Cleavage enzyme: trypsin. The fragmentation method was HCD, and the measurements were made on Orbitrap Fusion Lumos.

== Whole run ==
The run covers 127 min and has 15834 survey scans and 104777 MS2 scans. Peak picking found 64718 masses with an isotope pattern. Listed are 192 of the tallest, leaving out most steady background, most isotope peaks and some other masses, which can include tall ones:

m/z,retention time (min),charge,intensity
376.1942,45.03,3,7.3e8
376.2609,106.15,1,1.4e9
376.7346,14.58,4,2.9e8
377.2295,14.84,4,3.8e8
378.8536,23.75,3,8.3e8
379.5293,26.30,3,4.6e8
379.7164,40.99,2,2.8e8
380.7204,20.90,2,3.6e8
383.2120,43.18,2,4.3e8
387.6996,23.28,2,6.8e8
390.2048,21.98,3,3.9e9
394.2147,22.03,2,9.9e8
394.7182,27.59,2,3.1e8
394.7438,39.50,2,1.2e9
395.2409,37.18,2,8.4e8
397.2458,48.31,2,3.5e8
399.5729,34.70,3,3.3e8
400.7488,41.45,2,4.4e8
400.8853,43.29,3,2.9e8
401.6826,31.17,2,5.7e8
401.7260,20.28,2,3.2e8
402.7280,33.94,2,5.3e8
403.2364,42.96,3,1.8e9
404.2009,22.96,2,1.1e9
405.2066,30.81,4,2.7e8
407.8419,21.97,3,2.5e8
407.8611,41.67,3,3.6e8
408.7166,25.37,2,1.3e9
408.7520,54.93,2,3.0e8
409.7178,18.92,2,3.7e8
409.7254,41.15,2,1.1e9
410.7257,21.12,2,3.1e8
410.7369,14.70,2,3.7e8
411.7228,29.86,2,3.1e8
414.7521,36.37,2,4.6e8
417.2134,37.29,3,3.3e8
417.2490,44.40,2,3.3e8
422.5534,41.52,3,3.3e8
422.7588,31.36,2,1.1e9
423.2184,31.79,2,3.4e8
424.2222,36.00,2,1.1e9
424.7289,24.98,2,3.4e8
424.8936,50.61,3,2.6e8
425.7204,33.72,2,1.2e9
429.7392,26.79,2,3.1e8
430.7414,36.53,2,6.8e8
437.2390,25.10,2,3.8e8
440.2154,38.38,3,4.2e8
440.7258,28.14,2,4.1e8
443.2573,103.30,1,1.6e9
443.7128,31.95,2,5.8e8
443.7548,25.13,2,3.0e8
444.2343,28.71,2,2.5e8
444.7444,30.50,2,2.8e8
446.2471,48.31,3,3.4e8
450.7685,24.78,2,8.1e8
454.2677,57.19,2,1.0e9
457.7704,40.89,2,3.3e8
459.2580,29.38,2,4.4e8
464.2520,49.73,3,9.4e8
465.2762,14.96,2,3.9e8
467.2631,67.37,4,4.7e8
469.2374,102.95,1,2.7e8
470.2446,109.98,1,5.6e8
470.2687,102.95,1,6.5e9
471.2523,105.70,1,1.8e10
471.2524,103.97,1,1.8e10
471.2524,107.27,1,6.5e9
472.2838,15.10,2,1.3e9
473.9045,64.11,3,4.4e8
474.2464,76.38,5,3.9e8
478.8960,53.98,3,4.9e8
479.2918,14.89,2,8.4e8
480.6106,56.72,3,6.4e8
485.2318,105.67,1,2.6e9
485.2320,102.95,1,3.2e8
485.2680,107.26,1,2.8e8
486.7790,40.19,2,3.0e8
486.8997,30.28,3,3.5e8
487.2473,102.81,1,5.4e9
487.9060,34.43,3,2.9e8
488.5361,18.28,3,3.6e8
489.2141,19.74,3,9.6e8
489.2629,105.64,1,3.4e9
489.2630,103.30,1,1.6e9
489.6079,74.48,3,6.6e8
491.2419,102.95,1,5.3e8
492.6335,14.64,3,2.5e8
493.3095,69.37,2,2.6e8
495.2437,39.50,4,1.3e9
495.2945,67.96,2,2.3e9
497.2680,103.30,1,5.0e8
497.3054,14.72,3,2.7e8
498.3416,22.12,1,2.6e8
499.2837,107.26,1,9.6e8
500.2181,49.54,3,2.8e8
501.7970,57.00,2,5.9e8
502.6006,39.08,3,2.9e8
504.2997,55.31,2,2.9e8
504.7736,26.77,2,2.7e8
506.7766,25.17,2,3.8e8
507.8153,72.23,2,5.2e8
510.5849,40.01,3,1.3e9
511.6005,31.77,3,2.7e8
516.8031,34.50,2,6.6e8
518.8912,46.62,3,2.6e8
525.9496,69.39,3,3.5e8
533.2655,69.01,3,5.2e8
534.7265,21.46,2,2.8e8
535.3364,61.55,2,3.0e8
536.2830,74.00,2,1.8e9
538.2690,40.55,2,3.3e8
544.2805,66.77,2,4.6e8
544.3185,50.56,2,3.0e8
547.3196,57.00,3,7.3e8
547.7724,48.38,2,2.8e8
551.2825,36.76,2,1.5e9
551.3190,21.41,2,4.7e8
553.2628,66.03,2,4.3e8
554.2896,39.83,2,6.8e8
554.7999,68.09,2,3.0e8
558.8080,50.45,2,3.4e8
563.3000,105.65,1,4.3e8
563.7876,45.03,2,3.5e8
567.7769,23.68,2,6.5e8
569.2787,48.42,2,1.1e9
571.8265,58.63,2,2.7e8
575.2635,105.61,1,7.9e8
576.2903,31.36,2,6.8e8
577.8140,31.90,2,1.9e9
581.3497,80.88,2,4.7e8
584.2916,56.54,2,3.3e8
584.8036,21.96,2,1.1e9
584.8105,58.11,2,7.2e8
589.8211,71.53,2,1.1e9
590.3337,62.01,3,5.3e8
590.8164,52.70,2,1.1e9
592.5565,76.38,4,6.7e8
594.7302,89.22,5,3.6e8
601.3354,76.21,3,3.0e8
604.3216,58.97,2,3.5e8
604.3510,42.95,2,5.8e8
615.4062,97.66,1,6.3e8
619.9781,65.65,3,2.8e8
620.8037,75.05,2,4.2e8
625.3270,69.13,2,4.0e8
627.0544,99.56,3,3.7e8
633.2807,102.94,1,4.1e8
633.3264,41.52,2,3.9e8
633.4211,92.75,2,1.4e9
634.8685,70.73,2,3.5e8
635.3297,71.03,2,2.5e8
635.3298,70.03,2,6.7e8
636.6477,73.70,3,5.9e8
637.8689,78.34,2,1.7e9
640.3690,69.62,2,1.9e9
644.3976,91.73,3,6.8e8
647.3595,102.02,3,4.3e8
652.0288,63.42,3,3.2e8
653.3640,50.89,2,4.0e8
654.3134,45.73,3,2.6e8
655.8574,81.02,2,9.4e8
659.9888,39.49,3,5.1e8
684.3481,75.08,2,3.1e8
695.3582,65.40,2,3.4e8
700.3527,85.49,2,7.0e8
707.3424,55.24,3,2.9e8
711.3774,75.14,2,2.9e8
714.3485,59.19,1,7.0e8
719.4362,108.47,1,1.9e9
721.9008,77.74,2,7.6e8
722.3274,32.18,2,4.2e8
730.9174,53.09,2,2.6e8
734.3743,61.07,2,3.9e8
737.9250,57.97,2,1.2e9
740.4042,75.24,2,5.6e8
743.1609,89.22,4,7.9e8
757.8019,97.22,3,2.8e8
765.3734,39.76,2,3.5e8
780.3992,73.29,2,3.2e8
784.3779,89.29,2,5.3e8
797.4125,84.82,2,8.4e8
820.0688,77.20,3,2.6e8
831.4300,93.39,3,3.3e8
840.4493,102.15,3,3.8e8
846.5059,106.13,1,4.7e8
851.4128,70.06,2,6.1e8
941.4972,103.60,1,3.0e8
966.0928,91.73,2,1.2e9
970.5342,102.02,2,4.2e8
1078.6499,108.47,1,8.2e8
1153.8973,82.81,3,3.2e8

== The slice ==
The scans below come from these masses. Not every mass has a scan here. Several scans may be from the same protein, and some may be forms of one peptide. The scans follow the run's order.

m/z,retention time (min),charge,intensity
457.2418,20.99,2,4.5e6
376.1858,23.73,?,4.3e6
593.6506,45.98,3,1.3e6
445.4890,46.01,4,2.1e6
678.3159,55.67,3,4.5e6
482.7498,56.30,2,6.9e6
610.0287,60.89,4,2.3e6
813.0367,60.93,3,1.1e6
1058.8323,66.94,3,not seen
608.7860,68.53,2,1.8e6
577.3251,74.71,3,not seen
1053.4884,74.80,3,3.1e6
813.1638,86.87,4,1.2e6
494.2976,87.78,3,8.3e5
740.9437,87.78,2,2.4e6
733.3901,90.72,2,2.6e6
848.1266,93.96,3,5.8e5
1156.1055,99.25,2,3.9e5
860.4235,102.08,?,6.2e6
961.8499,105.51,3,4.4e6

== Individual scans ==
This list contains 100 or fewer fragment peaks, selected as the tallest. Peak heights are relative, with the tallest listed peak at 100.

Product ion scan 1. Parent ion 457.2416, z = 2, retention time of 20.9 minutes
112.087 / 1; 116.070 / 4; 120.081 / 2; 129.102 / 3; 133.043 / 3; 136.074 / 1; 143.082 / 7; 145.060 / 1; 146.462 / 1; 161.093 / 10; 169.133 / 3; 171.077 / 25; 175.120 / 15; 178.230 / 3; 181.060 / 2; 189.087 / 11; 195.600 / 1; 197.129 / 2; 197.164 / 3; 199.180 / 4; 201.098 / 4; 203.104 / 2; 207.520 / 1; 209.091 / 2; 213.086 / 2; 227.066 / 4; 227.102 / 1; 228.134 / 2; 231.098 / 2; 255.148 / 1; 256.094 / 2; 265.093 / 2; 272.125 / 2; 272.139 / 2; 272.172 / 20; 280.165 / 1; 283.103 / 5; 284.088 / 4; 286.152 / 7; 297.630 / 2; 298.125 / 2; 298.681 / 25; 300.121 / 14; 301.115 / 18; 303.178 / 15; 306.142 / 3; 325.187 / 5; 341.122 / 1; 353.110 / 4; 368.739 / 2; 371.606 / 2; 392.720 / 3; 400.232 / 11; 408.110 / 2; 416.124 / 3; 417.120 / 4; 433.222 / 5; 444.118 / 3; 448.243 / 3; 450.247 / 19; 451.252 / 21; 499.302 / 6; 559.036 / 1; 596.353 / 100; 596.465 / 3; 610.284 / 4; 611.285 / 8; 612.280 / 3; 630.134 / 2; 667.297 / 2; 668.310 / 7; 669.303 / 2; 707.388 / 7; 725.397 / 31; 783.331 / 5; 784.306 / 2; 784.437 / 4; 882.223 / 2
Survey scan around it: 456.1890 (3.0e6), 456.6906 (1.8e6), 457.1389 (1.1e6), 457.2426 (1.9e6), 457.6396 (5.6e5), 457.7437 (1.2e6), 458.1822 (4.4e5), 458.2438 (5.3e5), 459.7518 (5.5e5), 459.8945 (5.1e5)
Marked peaks:
mz,ion
112.09,Imm-R-NH3
161.09,a2
169.13,PV-CO internal
171.08,b2-H2O
175.12,y1
189.09,b2
197.13,PV internal
203.10,TE-CO internal
209.09,EP-H2O internal
213.09,TE-H2O internal
227.10,EP internal
228.13,VQ internal
231.10,TE internal
255.15,y2-NH3
272.17,y2
298.68,y5^2+
300.12,b3-H2O
325.19,PVQ internal
400.23,y3
499.30,y4
596.35,y5
707.39,y6-H2O
725.40,y6
Interpretation: STEPVQPR
ID confidence: 0.99
Protein: Synaptotagmin-13 (Syt13, Q9EQT6)

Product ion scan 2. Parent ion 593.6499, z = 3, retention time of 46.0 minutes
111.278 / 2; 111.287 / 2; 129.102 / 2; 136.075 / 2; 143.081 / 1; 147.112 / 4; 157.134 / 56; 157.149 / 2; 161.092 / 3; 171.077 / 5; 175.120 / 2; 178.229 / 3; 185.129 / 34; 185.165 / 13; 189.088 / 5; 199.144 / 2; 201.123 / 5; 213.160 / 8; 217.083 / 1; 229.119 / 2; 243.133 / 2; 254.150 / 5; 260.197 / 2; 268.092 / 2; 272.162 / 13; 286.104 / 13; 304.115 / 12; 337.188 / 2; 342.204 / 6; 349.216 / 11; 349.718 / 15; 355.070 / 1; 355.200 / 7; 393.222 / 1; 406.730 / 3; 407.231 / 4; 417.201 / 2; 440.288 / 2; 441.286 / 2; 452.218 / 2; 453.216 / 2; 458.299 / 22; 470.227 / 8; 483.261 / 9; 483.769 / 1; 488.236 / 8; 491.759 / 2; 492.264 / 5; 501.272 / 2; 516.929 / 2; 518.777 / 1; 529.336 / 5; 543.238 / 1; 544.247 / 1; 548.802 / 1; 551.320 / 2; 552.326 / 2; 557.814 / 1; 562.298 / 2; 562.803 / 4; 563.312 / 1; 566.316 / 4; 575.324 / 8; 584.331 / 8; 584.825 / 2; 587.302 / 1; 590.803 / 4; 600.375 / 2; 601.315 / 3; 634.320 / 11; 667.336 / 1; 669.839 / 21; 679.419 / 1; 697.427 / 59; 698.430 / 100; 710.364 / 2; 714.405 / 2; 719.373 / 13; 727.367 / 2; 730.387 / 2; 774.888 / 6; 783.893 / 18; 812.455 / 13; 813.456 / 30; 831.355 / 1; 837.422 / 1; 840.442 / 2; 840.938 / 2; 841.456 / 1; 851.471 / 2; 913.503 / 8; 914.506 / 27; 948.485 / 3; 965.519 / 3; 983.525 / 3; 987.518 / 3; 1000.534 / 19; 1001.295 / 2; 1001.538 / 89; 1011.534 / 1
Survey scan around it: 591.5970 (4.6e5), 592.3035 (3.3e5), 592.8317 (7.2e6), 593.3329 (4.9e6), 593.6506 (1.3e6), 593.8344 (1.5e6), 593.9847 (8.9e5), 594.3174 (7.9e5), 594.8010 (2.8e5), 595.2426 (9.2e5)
Marked peaks:
mz,ion
175.12,y1
185.17,a2
213.16,b2
342.20,b3
393.22,y3
518.78,y9^2+
562.30,y10^2+
590.80,y11^2+
634.32,y12^2+
669.84,y13^2+
710.36,y14-H2O^2+
714.41,y6
719.37,y14^2+
774.89,y15-H2O^2+
783.89,y15^2+
840.44,y16^2+
840.94,y16^2+ iso1
851.47,y7
Interpretation: VLEVASGSGQHIAHFAR
ID confidence: 0.90
Probable co-eluting peptide: ALSTDPAAPTLK (2+, m/z 592.83): y1 147.11, b2 185.13, y2 260.20, b3 272.16, y4 458.30, b5 488.24, y5 529.34, y6 600.38, y7 697.43, b8 727.37, y8 812.46, y9 913.50, y10 1000.53

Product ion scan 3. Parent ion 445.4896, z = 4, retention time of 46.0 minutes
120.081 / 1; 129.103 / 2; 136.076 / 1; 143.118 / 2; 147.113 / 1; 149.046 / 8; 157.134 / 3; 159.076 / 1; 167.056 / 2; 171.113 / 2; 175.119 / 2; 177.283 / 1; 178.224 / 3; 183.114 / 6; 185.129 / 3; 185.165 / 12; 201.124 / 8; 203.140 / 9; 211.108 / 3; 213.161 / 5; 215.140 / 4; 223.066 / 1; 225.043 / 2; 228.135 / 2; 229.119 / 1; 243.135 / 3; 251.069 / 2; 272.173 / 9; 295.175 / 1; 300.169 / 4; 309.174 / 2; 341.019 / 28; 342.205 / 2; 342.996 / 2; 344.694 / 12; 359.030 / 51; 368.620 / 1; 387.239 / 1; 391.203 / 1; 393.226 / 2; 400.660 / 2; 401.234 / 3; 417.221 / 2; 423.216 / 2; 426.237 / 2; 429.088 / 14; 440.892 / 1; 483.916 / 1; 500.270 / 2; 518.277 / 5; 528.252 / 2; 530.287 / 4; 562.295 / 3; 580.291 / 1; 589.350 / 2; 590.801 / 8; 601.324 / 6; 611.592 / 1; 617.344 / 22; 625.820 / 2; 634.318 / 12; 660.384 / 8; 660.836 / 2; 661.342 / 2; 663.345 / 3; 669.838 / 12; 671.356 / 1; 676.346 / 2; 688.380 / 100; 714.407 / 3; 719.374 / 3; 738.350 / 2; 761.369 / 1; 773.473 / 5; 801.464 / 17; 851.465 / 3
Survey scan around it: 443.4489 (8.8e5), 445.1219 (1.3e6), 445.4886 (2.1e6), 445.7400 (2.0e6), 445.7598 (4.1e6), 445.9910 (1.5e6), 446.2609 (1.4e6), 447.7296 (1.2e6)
The same neutral mass as scan 2, at another charge and at about the same time. Shared peaks include scan 2's y3, y6, y7, y10^2+, y11^2+, y12^2+, y13^2+ and y14^2+.
Marked peaks:
mz,ion
120.08,Imm-F
175.12,y1
185.17,a2
213.16,b2
342.21,b3
393.23,y3
423.22,y12^3+
426.24,y7^2+
530.29,y4
562.30,y10^2+
590.80,y11^2+
601.32,y5
634.32,y12^2+
660.84,y13-H2O^2+
661.34,y13-H2O^2+ iso1
669.84,y13^2+
714.41,y6
719.37,y14^2+
851.47,y7
Interpretation: VLEVASGSGQHIAHFAR
ID confidence: 0.99

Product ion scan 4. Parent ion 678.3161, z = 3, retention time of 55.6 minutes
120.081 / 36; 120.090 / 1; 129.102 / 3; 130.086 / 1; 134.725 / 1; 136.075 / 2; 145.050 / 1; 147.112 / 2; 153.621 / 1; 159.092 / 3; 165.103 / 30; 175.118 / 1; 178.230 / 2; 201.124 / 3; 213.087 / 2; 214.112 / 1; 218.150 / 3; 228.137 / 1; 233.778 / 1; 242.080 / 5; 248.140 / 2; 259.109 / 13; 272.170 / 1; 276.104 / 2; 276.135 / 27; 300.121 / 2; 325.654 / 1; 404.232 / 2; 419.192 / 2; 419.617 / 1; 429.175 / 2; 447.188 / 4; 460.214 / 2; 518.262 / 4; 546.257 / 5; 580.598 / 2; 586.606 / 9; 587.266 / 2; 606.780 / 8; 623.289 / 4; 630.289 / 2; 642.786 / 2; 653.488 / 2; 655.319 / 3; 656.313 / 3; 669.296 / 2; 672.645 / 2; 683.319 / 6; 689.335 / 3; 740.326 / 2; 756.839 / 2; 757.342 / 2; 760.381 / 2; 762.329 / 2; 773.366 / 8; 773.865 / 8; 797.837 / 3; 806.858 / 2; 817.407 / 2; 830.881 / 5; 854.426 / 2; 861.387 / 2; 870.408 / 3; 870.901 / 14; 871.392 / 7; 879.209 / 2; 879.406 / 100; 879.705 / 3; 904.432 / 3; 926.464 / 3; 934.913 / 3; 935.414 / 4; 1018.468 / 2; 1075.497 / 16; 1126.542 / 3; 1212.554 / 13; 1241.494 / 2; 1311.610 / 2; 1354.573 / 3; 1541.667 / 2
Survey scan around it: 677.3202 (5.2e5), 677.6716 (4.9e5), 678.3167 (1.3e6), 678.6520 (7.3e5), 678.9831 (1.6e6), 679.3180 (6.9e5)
Marked peaks:
mz,ion
120.08,Imm-F
129.10,y1-H2O
130.09,y1-NH3
147.11,y1
159.09,Imm-W
201.12,y2-NH3
213.09,PD internal
218.15,y2
248.14,a2
259.11,b2-NH3
276.14,b2
300.12,PDS internal
404.23,y3
447.19,PDSF internal
518.26,y4
546.26,PDSFV internal
586.61,y17^3+
606.78,y12^2+
656.31,y13^2+
672.65,precursor-NH3^3+
683.32,PDSFVH internal
689.34,y6
760.38,y7
773.37,y15^2+
773.87,y15^2+ iso1
806.86,b16-NH3^2+
817.41,y8
830.88,y16^2+
870.41,y17-H2O^2+
870.90,y17-NH3^2+
879.41,y17^2+
904.43,y9
934.91,b18-H2O^2+
935.41,b18-NH3^2+
1018.47,y10
1075.50,y11
1212.55,y12
1311.61,y13
Interpretation: FQPDSFVHGNSGAGNNWAK
ID confidence: 0.99

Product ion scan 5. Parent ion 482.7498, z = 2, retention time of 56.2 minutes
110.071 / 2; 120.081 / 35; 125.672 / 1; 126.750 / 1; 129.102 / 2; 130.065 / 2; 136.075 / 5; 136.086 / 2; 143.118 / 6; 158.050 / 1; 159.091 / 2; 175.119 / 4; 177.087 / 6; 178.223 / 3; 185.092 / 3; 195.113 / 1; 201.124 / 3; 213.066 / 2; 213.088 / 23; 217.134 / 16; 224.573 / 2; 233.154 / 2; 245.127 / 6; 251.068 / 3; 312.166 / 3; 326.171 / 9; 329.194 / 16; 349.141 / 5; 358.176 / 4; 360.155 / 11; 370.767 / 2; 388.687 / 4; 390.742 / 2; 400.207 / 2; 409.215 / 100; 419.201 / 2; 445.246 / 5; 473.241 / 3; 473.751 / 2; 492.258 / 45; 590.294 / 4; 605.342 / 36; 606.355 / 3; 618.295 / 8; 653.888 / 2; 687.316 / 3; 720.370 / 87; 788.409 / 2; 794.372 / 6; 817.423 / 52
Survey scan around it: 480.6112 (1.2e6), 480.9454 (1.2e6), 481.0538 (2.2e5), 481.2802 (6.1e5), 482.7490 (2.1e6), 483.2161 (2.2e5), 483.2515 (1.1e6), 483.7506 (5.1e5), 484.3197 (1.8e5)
Marked peaks:
mz,ion
120.08,Imm-F
136.08,Imm-Y
175.12,y1
185.09,PD-CO internal
213.09,PD internal
217.13,a2
245.13,b2
312.17,y3-NH3
326.17,PDI internal
329.19,y3
360.16,b3
400.21,y7-H2O^2+
409.22,y7^2+
445.25,a4
473.24,b4
492.26,y4
605.34,y5
618.30,b5-H2O
720.37,y6
817.42,y7
Interpretation: FPDIYGPR
ID confidence: 0.99
Protein: Synaptotagmin-13 (Syt13, Q9EQT6)

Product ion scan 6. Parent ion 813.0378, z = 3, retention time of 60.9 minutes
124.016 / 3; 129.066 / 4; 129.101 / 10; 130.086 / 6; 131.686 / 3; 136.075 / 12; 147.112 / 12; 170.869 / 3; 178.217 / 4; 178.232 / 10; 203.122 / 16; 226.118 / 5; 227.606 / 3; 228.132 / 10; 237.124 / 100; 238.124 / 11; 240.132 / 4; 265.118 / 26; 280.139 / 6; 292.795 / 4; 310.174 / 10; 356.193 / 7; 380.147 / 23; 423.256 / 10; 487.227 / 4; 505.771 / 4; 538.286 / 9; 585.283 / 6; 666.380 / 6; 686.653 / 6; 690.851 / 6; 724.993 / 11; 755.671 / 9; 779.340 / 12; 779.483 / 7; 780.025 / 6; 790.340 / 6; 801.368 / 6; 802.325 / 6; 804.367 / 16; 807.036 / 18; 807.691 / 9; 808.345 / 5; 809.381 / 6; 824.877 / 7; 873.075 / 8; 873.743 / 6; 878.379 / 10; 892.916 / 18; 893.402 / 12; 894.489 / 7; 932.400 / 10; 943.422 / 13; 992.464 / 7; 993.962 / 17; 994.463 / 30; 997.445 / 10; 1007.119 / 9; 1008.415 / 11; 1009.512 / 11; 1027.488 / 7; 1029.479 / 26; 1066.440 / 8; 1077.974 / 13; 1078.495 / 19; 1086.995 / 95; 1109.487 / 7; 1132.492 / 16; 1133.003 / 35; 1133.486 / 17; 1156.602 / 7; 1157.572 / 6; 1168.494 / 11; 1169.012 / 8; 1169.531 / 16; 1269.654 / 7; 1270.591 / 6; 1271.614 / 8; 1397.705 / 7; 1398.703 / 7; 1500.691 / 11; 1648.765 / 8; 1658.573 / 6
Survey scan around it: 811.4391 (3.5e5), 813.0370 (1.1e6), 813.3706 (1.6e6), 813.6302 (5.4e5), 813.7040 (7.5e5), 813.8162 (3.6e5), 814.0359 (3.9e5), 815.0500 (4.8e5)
Marked peaks:
mz,ion
129.10,y1-H2O
130.09,y1-NH3
136.08,Imm-Y
147.11,y1
237.12,a2
265.12,b2
310.17,y2
380.15,b3
423.26,y3
487.23,TTHF internal
538.29,y4
585.28,y9^2+
666.38,y5
686.65,y17^3+
724.99,y18^3+
790.34,b7
807.04,precursor-H2O^3+
892.92,y14^2+
894.49,y7
943.42,y15^2+
993.96,y16^2+
994.46,y16^2+ iso1
1009.51,y8
1029.48,y17^2+
1066.44,b9
1077.97,y18-H2O^2+
1078.50,y18-NH3^2+
1087.00,y18^2+
1169.53,y9
1270.59,y10
1500.69,y12
Interpretation: TYDATTHFETTC(cam)DDIKDIYK
ID confidence: 0.99

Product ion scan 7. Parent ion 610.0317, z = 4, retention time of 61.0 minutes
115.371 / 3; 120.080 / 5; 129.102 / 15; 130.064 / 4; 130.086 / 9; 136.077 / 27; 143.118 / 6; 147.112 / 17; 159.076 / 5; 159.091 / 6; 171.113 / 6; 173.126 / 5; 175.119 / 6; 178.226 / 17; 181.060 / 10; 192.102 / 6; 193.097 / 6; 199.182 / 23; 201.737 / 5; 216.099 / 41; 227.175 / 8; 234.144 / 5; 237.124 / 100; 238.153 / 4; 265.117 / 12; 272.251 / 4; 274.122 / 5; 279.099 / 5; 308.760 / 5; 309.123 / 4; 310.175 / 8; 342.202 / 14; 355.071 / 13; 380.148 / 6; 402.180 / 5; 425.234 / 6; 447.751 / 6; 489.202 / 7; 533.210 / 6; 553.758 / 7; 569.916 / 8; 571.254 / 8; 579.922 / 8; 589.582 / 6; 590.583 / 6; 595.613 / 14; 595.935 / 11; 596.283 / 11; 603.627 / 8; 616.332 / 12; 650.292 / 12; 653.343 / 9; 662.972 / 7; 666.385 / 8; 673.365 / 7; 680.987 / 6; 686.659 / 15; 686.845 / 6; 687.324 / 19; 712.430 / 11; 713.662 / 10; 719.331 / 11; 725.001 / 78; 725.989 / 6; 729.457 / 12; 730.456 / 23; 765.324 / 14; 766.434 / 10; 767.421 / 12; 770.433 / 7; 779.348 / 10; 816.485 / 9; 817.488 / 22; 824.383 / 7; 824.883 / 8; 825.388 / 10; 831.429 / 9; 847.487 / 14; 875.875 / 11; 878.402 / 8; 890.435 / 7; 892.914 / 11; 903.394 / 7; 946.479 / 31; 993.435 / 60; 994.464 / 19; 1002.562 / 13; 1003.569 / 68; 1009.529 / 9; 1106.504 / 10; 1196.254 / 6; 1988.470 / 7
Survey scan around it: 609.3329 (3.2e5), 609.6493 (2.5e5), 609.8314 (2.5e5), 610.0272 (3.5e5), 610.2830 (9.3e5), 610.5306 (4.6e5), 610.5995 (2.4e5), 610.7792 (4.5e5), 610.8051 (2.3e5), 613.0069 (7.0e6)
The same neutral mass as scan 6, in a different charge state and at about the same time. Recurring here: scan 6's b3, y1, y2, y5, y8, y14^2+, y17^3+ and y18^3+.
Marked peaks:
mz,ion
120.08,Imm-F
129.10,y1-H2O
130.09,y1-NH3
136.08,Imm-Y
147.11,y1
237.12,a2
265.12,b2
310.18,y2
380.15,b3
447.75,y7^2+
595.61,y14^3+
662.97,y16^3+
666.39,y5
686.66,y17^3+
725.00,y18^3+
779.35,y19^3+
824.38,y13^2+
824.88,y13^2+ iso1
825.39,y13^2+ iso2
892.91,y14^2+
1009.53,y8
Interpretation: TYDATTHFETTC(cam)DDIKDIYK
ID confidence: 0.99

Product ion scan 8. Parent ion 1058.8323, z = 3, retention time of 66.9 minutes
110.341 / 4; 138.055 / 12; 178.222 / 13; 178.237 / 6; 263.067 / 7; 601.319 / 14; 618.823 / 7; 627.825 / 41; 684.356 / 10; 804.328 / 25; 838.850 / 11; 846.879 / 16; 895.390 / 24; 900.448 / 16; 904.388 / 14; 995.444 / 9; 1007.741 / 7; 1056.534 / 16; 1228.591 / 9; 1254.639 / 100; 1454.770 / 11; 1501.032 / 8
Marked peaks:
mz,ion
601.32,y5
618.82,y12-H2O^2+
627.83,y12^2+
684.36,y13^2+
804.33,b16^2+
895.39,b18-H2O^2+
900.45,y8
904.39,b18^2+
1056.53,y10
1254.64,y12
1454.77,y14
Interpretation: LSSEESSSGSSHAVM(ox)DISLPTGVNANPEDLK
ID confidence: 0.60

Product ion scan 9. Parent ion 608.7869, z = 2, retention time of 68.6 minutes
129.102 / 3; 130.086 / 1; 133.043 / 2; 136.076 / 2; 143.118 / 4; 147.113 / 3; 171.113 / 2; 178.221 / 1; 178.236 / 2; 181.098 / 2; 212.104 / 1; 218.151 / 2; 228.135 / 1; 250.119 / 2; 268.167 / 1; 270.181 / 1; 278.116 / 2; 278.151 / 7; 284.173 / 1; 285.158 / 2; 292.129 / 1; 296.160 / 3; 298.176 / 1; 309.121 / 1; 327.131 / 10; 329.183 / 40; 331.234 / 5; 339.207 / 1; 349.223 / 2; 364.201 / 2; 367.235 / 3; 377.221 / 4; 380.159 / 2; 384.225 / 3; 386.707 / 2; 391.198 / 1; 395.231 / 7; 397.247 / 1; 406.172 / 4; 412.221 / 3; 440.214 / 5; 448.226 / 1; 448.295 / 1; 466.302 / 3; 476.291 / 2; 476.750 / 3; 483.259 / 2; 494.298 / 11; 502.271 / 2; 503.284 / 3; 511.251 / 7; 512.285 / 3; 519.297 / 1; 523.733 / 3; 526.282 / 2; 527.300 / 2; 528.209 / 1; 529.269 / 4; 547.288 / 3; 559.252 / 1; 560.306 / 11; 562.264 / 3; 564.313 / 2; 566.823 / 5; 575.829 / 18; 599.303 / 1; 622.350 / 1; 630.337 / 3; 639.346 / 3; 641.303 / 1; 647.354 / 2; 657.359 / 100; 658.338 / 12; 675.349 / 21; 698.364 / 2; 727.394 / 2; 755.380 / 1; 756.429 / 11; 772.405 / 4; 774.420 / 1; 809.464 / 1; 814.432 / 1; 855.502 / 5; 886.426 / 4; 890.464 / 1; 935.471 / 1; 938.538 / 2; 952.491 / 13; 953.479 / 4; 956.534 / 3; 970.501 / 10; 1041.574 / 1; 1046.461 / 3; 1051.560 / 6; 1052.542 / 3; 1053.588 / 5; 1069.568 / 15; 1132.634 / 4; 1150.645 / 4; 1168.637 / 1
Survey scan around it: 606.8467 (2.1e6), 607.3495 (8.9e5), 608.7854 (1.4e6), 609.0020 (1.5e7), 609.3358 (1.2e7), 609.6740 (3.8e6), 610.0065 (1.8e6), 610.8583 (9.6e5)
Marked peaks:
mz,ion
129.10,y1-H2O
130.09,y1-NH3
133.04,Imm-C(cam)
143.12,a2
147.11,y1
171.11,b2
284.17,y2
523.73,y8^2+
599.30,y4
698.36,y5
886.43,y7
1046.46,y8
Interpretation: GLC(cam)GMVWEHK
ID confidence: 0.65

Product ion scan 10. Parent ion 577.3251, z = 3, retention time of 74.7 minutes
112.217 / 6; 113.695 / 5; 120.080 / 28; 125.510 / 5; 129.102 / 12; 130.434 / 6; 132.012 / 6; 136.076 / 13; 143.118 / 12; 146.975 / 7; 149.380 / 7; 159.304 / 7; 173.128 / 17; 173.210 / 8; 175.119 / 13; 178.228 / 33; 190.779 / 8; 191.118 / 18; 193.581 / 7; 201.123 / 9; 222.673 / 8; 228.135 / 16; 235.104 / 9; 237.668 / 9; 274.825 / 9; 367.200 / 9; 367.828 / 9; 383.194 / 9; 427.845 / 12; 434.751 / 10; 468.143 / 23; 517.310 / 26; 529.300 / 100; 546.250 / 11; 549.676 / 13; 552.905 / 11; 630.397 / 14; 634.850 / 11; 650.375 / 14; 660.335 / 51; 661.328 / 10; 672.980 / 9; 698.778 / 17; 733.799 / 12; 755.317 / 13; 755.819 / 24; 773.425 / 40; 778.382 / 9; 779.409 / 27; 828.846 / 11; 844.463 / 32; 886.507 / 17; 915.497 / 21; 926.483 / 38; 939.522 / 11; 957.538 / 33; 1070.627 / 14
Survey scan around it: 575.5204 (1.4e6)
Marked peaks:
mz,ion
120.08,Imm-F
129.10,y1-H2O
383.19,PGVE internal
434.75,b8-H2O^2+
529.30,y5
660.34,y6
773.43,y7
844.46,y8
886.51,b8
915.50,y9
957.54,b9
1070.63,b10
Interpretation: LKEVFPTAALMPGVEK
ID confidence: 0.90

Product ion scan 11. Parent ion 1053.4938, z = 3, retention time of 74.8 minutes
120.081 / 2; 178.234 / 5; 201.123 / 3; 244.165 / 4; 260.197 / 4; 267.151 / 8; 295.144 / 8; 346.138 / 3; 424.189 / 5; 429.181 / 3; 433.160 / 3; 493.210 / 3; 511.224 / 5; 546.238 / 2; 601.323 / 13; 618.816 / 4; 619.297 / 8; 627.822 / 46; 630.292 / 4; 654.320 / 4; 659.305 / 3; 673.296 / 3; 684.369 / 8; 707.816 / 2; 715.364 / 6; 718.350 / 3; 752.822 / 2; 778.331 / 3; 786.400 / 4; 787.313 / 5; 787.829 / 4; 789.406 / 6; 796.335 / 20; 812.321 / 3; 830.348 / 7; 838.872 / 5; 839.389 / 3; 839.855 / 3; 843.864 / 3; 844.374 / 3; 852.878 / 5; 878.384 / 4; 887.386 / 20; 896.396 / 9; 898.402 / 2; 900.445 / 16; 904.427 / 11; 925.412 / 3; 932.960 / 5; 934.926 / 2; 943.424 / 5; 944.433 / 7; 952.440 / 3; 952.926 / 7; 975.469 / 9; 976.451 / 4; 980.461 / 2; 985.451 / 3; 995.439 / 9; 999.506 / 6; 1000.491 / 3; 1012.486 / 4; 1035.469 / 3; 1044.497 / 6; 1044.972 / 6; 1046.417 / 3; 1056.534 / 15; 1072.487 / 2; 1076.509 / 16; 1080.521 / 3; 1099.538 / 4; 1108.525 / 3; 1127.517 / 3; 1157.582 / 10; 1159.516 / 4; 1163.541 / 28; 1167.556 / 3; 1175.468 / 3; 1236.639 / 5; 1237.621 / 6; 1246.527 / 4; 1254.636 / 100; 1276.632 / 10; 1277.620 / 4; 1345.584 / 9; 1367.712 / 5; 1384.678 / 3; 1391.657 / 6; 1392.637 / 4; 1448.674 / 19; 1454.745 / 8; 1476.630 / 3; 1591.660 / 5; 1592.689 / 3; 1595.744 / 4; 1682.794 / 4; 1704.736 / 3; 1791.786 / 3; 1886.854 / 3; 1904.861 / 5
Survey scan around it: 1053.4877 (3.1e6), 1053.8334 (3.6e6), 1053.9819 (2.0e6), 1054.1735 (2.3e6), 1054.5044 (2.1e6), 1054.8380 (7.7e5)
Marked peaks:
mz,ion
201.12,b2
260.20,y2
433.16,SSEE internal
546.24,b5
601.32,y5
618.82,y12-H2O^2+
619.30,y12-NH3^2+
627.82,y12^2+
673.30,b14^2+
684.37,y13^2+
715.36,y6
786.40,y7
787.31,b16-H2O^2+
796.34,b16^2+
843.86,b17-H2O^2+
852.88,b17^2+
887.39,b18-H2O^2+
896.40,b18^2+
900.45,y8
952.93,b19^2+
999.51,y9
1056.53,y10
1157.58,y11
1167.56,y23-H2O^2+
1175.47,b12
1236.64,y12-H2O
1237.62,y12-NH3
1246.53,b13
1254.64,y12
1345.58,b14
1367.71,y13
1392.64,b28^2+
1454.75,y14
1476.63,b15
1591.66,b16
1704.74,b17
1791.79,b18
1886.85,b19-H2O
1904.86,b19
Interpretation: LSSEESSSGSSHAVMDISLPTGVNANPEDLK
ID confidence: 0.90

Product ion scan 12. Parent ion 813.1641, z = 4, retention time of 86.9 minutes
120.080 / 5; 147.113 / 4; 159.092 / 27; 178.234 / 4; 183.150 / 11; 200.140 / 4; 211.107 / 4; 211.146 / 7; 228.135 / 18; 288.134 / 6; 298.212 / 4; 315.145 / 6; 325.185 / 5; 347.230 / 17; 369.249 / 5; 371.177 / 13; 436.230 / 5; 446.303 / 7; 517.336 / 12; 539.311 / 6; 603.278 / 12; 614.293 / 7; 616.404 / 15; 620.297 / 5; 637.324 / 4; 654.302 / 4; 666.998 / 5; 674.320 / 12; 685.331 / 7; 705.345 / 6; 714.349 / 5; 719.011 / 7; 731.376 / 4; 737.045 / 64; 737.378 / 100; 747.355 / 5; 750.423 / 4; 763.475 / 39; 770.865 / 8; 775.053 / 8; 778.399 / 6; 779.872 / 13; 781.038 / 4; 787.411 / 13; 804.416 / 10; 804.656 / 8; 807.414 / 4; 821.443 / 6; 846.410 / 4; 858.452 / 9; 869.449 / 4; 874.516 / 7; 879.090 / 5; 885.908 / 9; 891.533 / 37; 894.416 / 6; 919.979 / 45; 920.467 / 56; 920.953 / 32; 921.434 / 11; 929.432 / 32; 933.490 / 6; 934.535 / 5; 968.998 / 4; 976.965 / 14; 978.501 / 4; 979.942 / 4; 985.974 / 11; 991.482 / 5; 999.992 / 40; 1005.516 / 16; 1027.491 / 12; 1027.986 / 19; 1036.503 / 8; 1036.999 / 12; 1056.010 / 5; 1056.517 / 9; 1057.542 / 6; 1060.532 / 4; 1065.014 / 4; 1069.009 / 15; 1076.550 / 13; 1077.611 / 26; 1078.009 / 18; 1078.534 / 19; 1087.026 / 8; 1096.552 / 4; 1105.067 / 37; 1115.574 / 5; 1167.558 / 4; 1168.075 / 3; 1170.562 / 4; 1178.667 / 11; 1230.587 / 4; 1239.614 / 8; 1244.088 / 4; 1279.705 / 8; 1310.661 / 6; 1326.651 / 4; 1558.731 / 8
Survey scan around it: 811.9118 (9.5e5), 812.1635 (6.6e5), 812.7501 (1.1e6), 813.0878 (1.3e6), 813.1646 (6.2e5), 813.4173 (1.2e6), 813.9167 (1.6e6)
Marked peaks:
mz,ion
120.08,Imm-F
147.11,y1
159.09,Imm-W
347.23,y3
446.30,y4
517.34,y5
539.31,y9^2+
614.29,b11^2+
616.40,y6
705.35,b13-H2O^2+
714.35,b13^2+
763.48,y7
770.87,b14-H2O^2+
779.87,b14^2+
874.52,y8-NH3
885.91,b16^2+
891.53,y8
929.43,b17^2+
976.97,b18-H2O^2+
985.97,b18^2+
1027.49,b19-H2O^2+
1027.99,b19-NH3^2+
1036.50,b19^2+
1037.00,b19^2+ iso1
1077.61,y9
1078.01,b20-H2O^2+
1087.03,b20^2+
1178.67,y10
1244.09,b22^2+
1279.71,y11
1326.65,b12
1558.73,b14
Interpretation: TTQGISHYTTHVTMPDSITTWQFVAVSIK
ID confidence: 0.99

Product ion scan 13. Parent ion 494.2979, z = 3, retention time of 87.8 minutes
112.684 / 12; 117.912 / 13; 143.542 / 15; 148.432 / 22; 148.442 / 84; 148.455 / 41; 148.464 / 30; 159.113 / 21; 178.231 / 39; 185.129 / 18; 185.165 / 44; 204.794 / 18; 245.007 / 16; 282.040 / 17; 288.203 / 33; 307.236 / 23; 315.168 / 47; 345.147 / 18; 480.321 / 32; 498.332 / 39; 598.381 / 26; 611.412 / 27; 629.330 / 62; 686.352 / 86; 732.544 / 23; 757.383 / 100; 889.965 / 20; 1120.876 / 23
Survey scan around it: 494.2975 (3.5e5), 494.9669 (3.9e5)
Marked peaks:
mz,ion
185.13,IA internal
185.17,a2
288.20,y2
315.17,y5^2+
480.32,b5-H2O
498.33,b5
611.41,b6
629.33,y5
686.35,y6
757.38,y7
Interpretation: VIAITLLAGPEDLR
ID confidence: 0.90

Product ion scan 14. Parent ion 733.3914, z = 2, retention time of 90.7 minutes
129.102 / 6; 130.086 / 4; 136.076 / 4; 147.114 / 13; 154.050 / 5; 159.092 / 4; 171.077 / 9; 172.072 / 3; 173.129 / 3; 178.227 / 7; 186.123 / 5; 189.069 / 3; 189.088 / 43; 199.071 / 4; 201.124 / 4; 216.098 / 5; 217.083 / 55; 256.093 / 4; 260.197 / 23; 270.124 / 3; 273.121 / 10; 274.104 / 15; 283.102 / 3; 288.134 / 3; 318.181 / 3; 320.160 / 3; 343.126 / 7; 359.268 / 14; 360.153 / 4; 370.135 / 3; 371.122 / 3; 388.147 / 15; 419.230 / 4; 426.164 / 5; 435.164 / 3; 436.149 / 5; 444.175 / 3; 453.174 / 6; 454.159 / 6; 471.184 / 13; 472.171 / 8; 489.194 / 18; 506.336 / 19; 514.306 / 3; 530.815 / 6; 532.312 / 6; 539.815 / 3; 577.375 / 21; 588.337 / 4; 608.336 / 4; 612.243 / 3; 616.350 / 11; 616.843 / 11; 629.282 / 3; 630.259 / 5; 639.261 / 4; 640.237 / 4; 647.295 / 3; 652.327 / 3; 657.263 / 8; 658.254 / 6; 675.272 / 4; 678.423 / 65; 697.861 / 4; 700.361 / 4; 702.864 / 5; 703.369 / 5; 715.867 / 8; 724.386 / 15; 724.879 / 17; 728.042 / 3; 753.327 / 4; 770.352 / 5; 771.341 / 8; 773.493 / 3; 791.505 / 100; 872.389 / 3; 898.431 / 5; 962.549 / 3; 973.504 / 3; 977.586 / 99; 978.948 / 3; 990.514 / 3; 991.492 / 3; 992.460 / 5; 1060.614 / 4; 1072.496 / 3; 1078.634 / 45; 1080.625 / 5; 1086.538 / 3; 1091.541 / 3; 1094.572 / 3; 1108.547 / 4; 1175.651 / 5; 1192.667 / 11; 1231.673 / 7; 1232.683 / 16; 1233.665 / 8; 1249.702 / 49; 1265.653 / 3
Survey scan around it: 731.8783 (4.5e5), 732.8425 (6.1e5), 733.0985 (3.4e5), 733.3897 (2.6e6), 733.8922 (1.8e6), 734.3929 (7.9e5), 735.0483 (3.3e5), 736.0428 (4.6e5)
Marked peaks:
mz,ion
129.10,y1-H2O
130.09,y1-NH3
147.11,y1
159.09,Imm-W
172.07,GN internal
189.09,a2
199.07,b2-H2O
216.10,NT internal
217.08,b2
256.09,b3-H2O
260.20,y2
270.12,TW-H2O internal
273.12,GNT internal
274.10,b3
288.13,TW internal
318.18,AFV internal
320.16,TAF internal
359.27,y3
360.15,a4
370.14,b4-H2O
371.12,b4-NH3
388.15,b4
419.23,TAFV internal
471.18,b5-H2O
472.17,b5-NH3
489.19,b5
506.34,y4
530.82,y9-H2O^2+
539.82,y9^2+
577.38,y5
588.34,y10-NH3^2+
616.35,y11-H2O^2+
616.84,y11-NH3^2+
657.26,b6-H2O
658.25,b6-NH3
675.27,b6
678.42,y6
724.39,precursor-H2O^2+
724.88,precursor-NH3^2+
770.35,b7-H2O
771.34,b7-NH3
773.49,y7-H2O
791.51,y7
872.39,b8-NH3
977.59,y8
1060.61,y9-H2O
1078.63,y9
1175.65,y10-NH3
1192.67,y10
1231.67,y11-H2O
1232.68,y11-NH3
1249.70,y11
Interpretation: SQ(deam)GNTWLTAFVLK
ID confidence: 0.95

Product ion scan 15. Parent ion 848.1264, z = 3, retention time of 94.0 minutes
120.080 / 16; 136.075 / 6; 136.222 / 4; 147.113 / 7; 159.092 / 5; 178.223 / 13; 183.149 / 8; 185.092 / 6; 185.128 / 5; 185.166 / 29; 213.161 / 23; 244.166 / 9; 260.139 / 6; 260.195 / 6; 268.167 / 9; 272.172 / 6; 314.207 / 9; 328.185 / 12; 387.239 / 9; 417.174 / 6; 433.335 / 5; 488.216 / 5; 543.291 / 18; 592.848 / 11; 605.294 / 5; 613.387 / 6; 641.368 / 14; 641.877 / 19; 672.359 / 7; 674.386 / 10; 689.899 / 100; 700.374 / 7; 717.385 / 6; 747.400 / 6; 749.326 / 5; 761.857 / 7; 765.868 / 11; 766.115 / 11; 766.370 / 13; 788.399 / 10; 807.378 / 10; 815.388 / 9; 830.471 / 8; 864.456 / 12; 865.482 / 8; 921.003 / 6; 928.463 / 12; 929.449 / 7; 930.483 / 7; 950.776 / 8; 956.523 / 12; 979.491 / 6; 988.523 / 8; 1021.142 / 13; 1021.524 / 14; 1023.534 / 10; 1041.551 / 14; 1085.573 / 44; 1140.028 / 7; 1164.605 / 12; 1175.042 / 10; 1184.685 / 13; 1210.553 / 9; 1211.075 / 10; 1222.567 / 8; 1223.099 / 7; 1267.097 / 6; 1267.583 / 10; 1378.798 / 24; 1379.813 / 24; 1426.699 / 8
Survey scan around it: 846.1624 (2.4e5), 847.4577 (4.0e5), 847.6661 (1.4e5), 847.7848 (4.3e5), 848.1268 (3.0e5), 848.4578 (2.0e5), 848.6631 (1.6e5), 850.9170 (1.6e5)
Marked peaks:
mz,ion
120.08,Imm-F
147.11,y1
260.20,y2
543.29,y10^2+
788.40,y7
928.46,b8
988.52,y9
1023.53,b9-H2O
1041.55,b9
1085.57,y10
Interpretation: LSVLEEEQLPLGFPSIDMGPQLK with an M+2 precursor
ID confidence: 0.85

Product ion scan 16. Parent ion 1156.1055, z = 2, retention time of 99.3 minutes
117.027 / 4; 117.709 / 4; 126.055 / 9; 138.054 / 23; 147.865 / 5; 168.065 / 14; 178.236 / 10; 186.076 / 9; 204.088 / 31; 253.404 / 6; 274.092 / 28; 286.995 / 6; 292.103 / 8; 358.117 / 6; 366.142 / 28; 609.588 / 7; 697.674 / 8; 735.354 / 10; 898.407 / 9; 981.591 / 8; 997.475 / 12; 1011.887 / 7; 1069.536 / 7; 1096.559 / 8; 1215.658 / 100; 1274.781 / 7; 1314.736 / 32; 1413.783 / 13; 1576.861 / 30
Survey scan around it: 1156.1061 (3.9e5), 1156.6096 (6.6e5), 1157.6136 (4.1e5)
Marked peaks:
mz,ion
735.35,b6
898.41,b7
997.48,b8
1096.56,b9
1215.66,y10
1314.74,y11
1413.78,y12
1576.86,y13
Interpretation: LC(cam)SFQVYVVPWMNTINLVK
ID confidence: 0.60

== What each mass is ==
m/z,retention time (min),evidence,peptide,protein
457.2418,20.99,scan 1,STEPVQPR,Syt13
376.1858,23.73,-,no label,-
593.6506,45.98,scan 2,VLEVASGSGQHIAHFAR,-
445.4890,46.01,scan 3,VLEVASGSGQHIAHFAR,-
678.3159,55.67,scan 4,FQPDSFVHGNSGAGNNWAK,-
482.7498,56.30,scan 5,FPDIYGPR,Syt13
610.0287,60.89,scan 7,TYDATTHFETTC(cam)DDIKDIYK,-
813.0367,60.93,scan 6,TYDATTHFETTC(cam)DDIKDIYK,-
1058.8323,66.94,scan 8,LSSEESSSGSSHAVM(ox)DISLPTGVNANPEDLK (uncertain),-
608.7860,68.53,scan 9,GLC(cam)GMVWEHK (uncertain),-
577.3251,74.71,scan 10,LKEVFPTAALMPGVEK,-
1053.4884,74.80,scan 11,LSSEESSSGSSHAVMDISLPTGVNANPEDLK,-
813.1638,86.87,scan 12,TTQGISHYTTHVTMPDSITTWQFVAVSIK,-
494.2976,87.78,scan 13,VIAITLLAGPEDLR,-
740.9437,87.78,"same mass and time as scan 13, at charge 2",VIAITLLAGPEDLR,-
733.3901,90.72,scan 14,SQ(deam)GNTWLTAFVLK,-
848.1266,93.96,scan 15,LSVLEEEQLPLGFPSIDMGPQLK with an M+2 precursor,-
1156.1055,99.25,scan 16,LC(cam)SFQVYVVPWMNTINLVK (uncertain),-
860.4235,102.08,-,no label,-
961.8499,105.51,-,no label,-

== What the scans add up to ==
- Scans 1 and 5: 2 peptides of Synaptotagmin-13 (Syt13, Q9EQT6). These scans cover residues 67-74 and 79-86 of its 426 residues.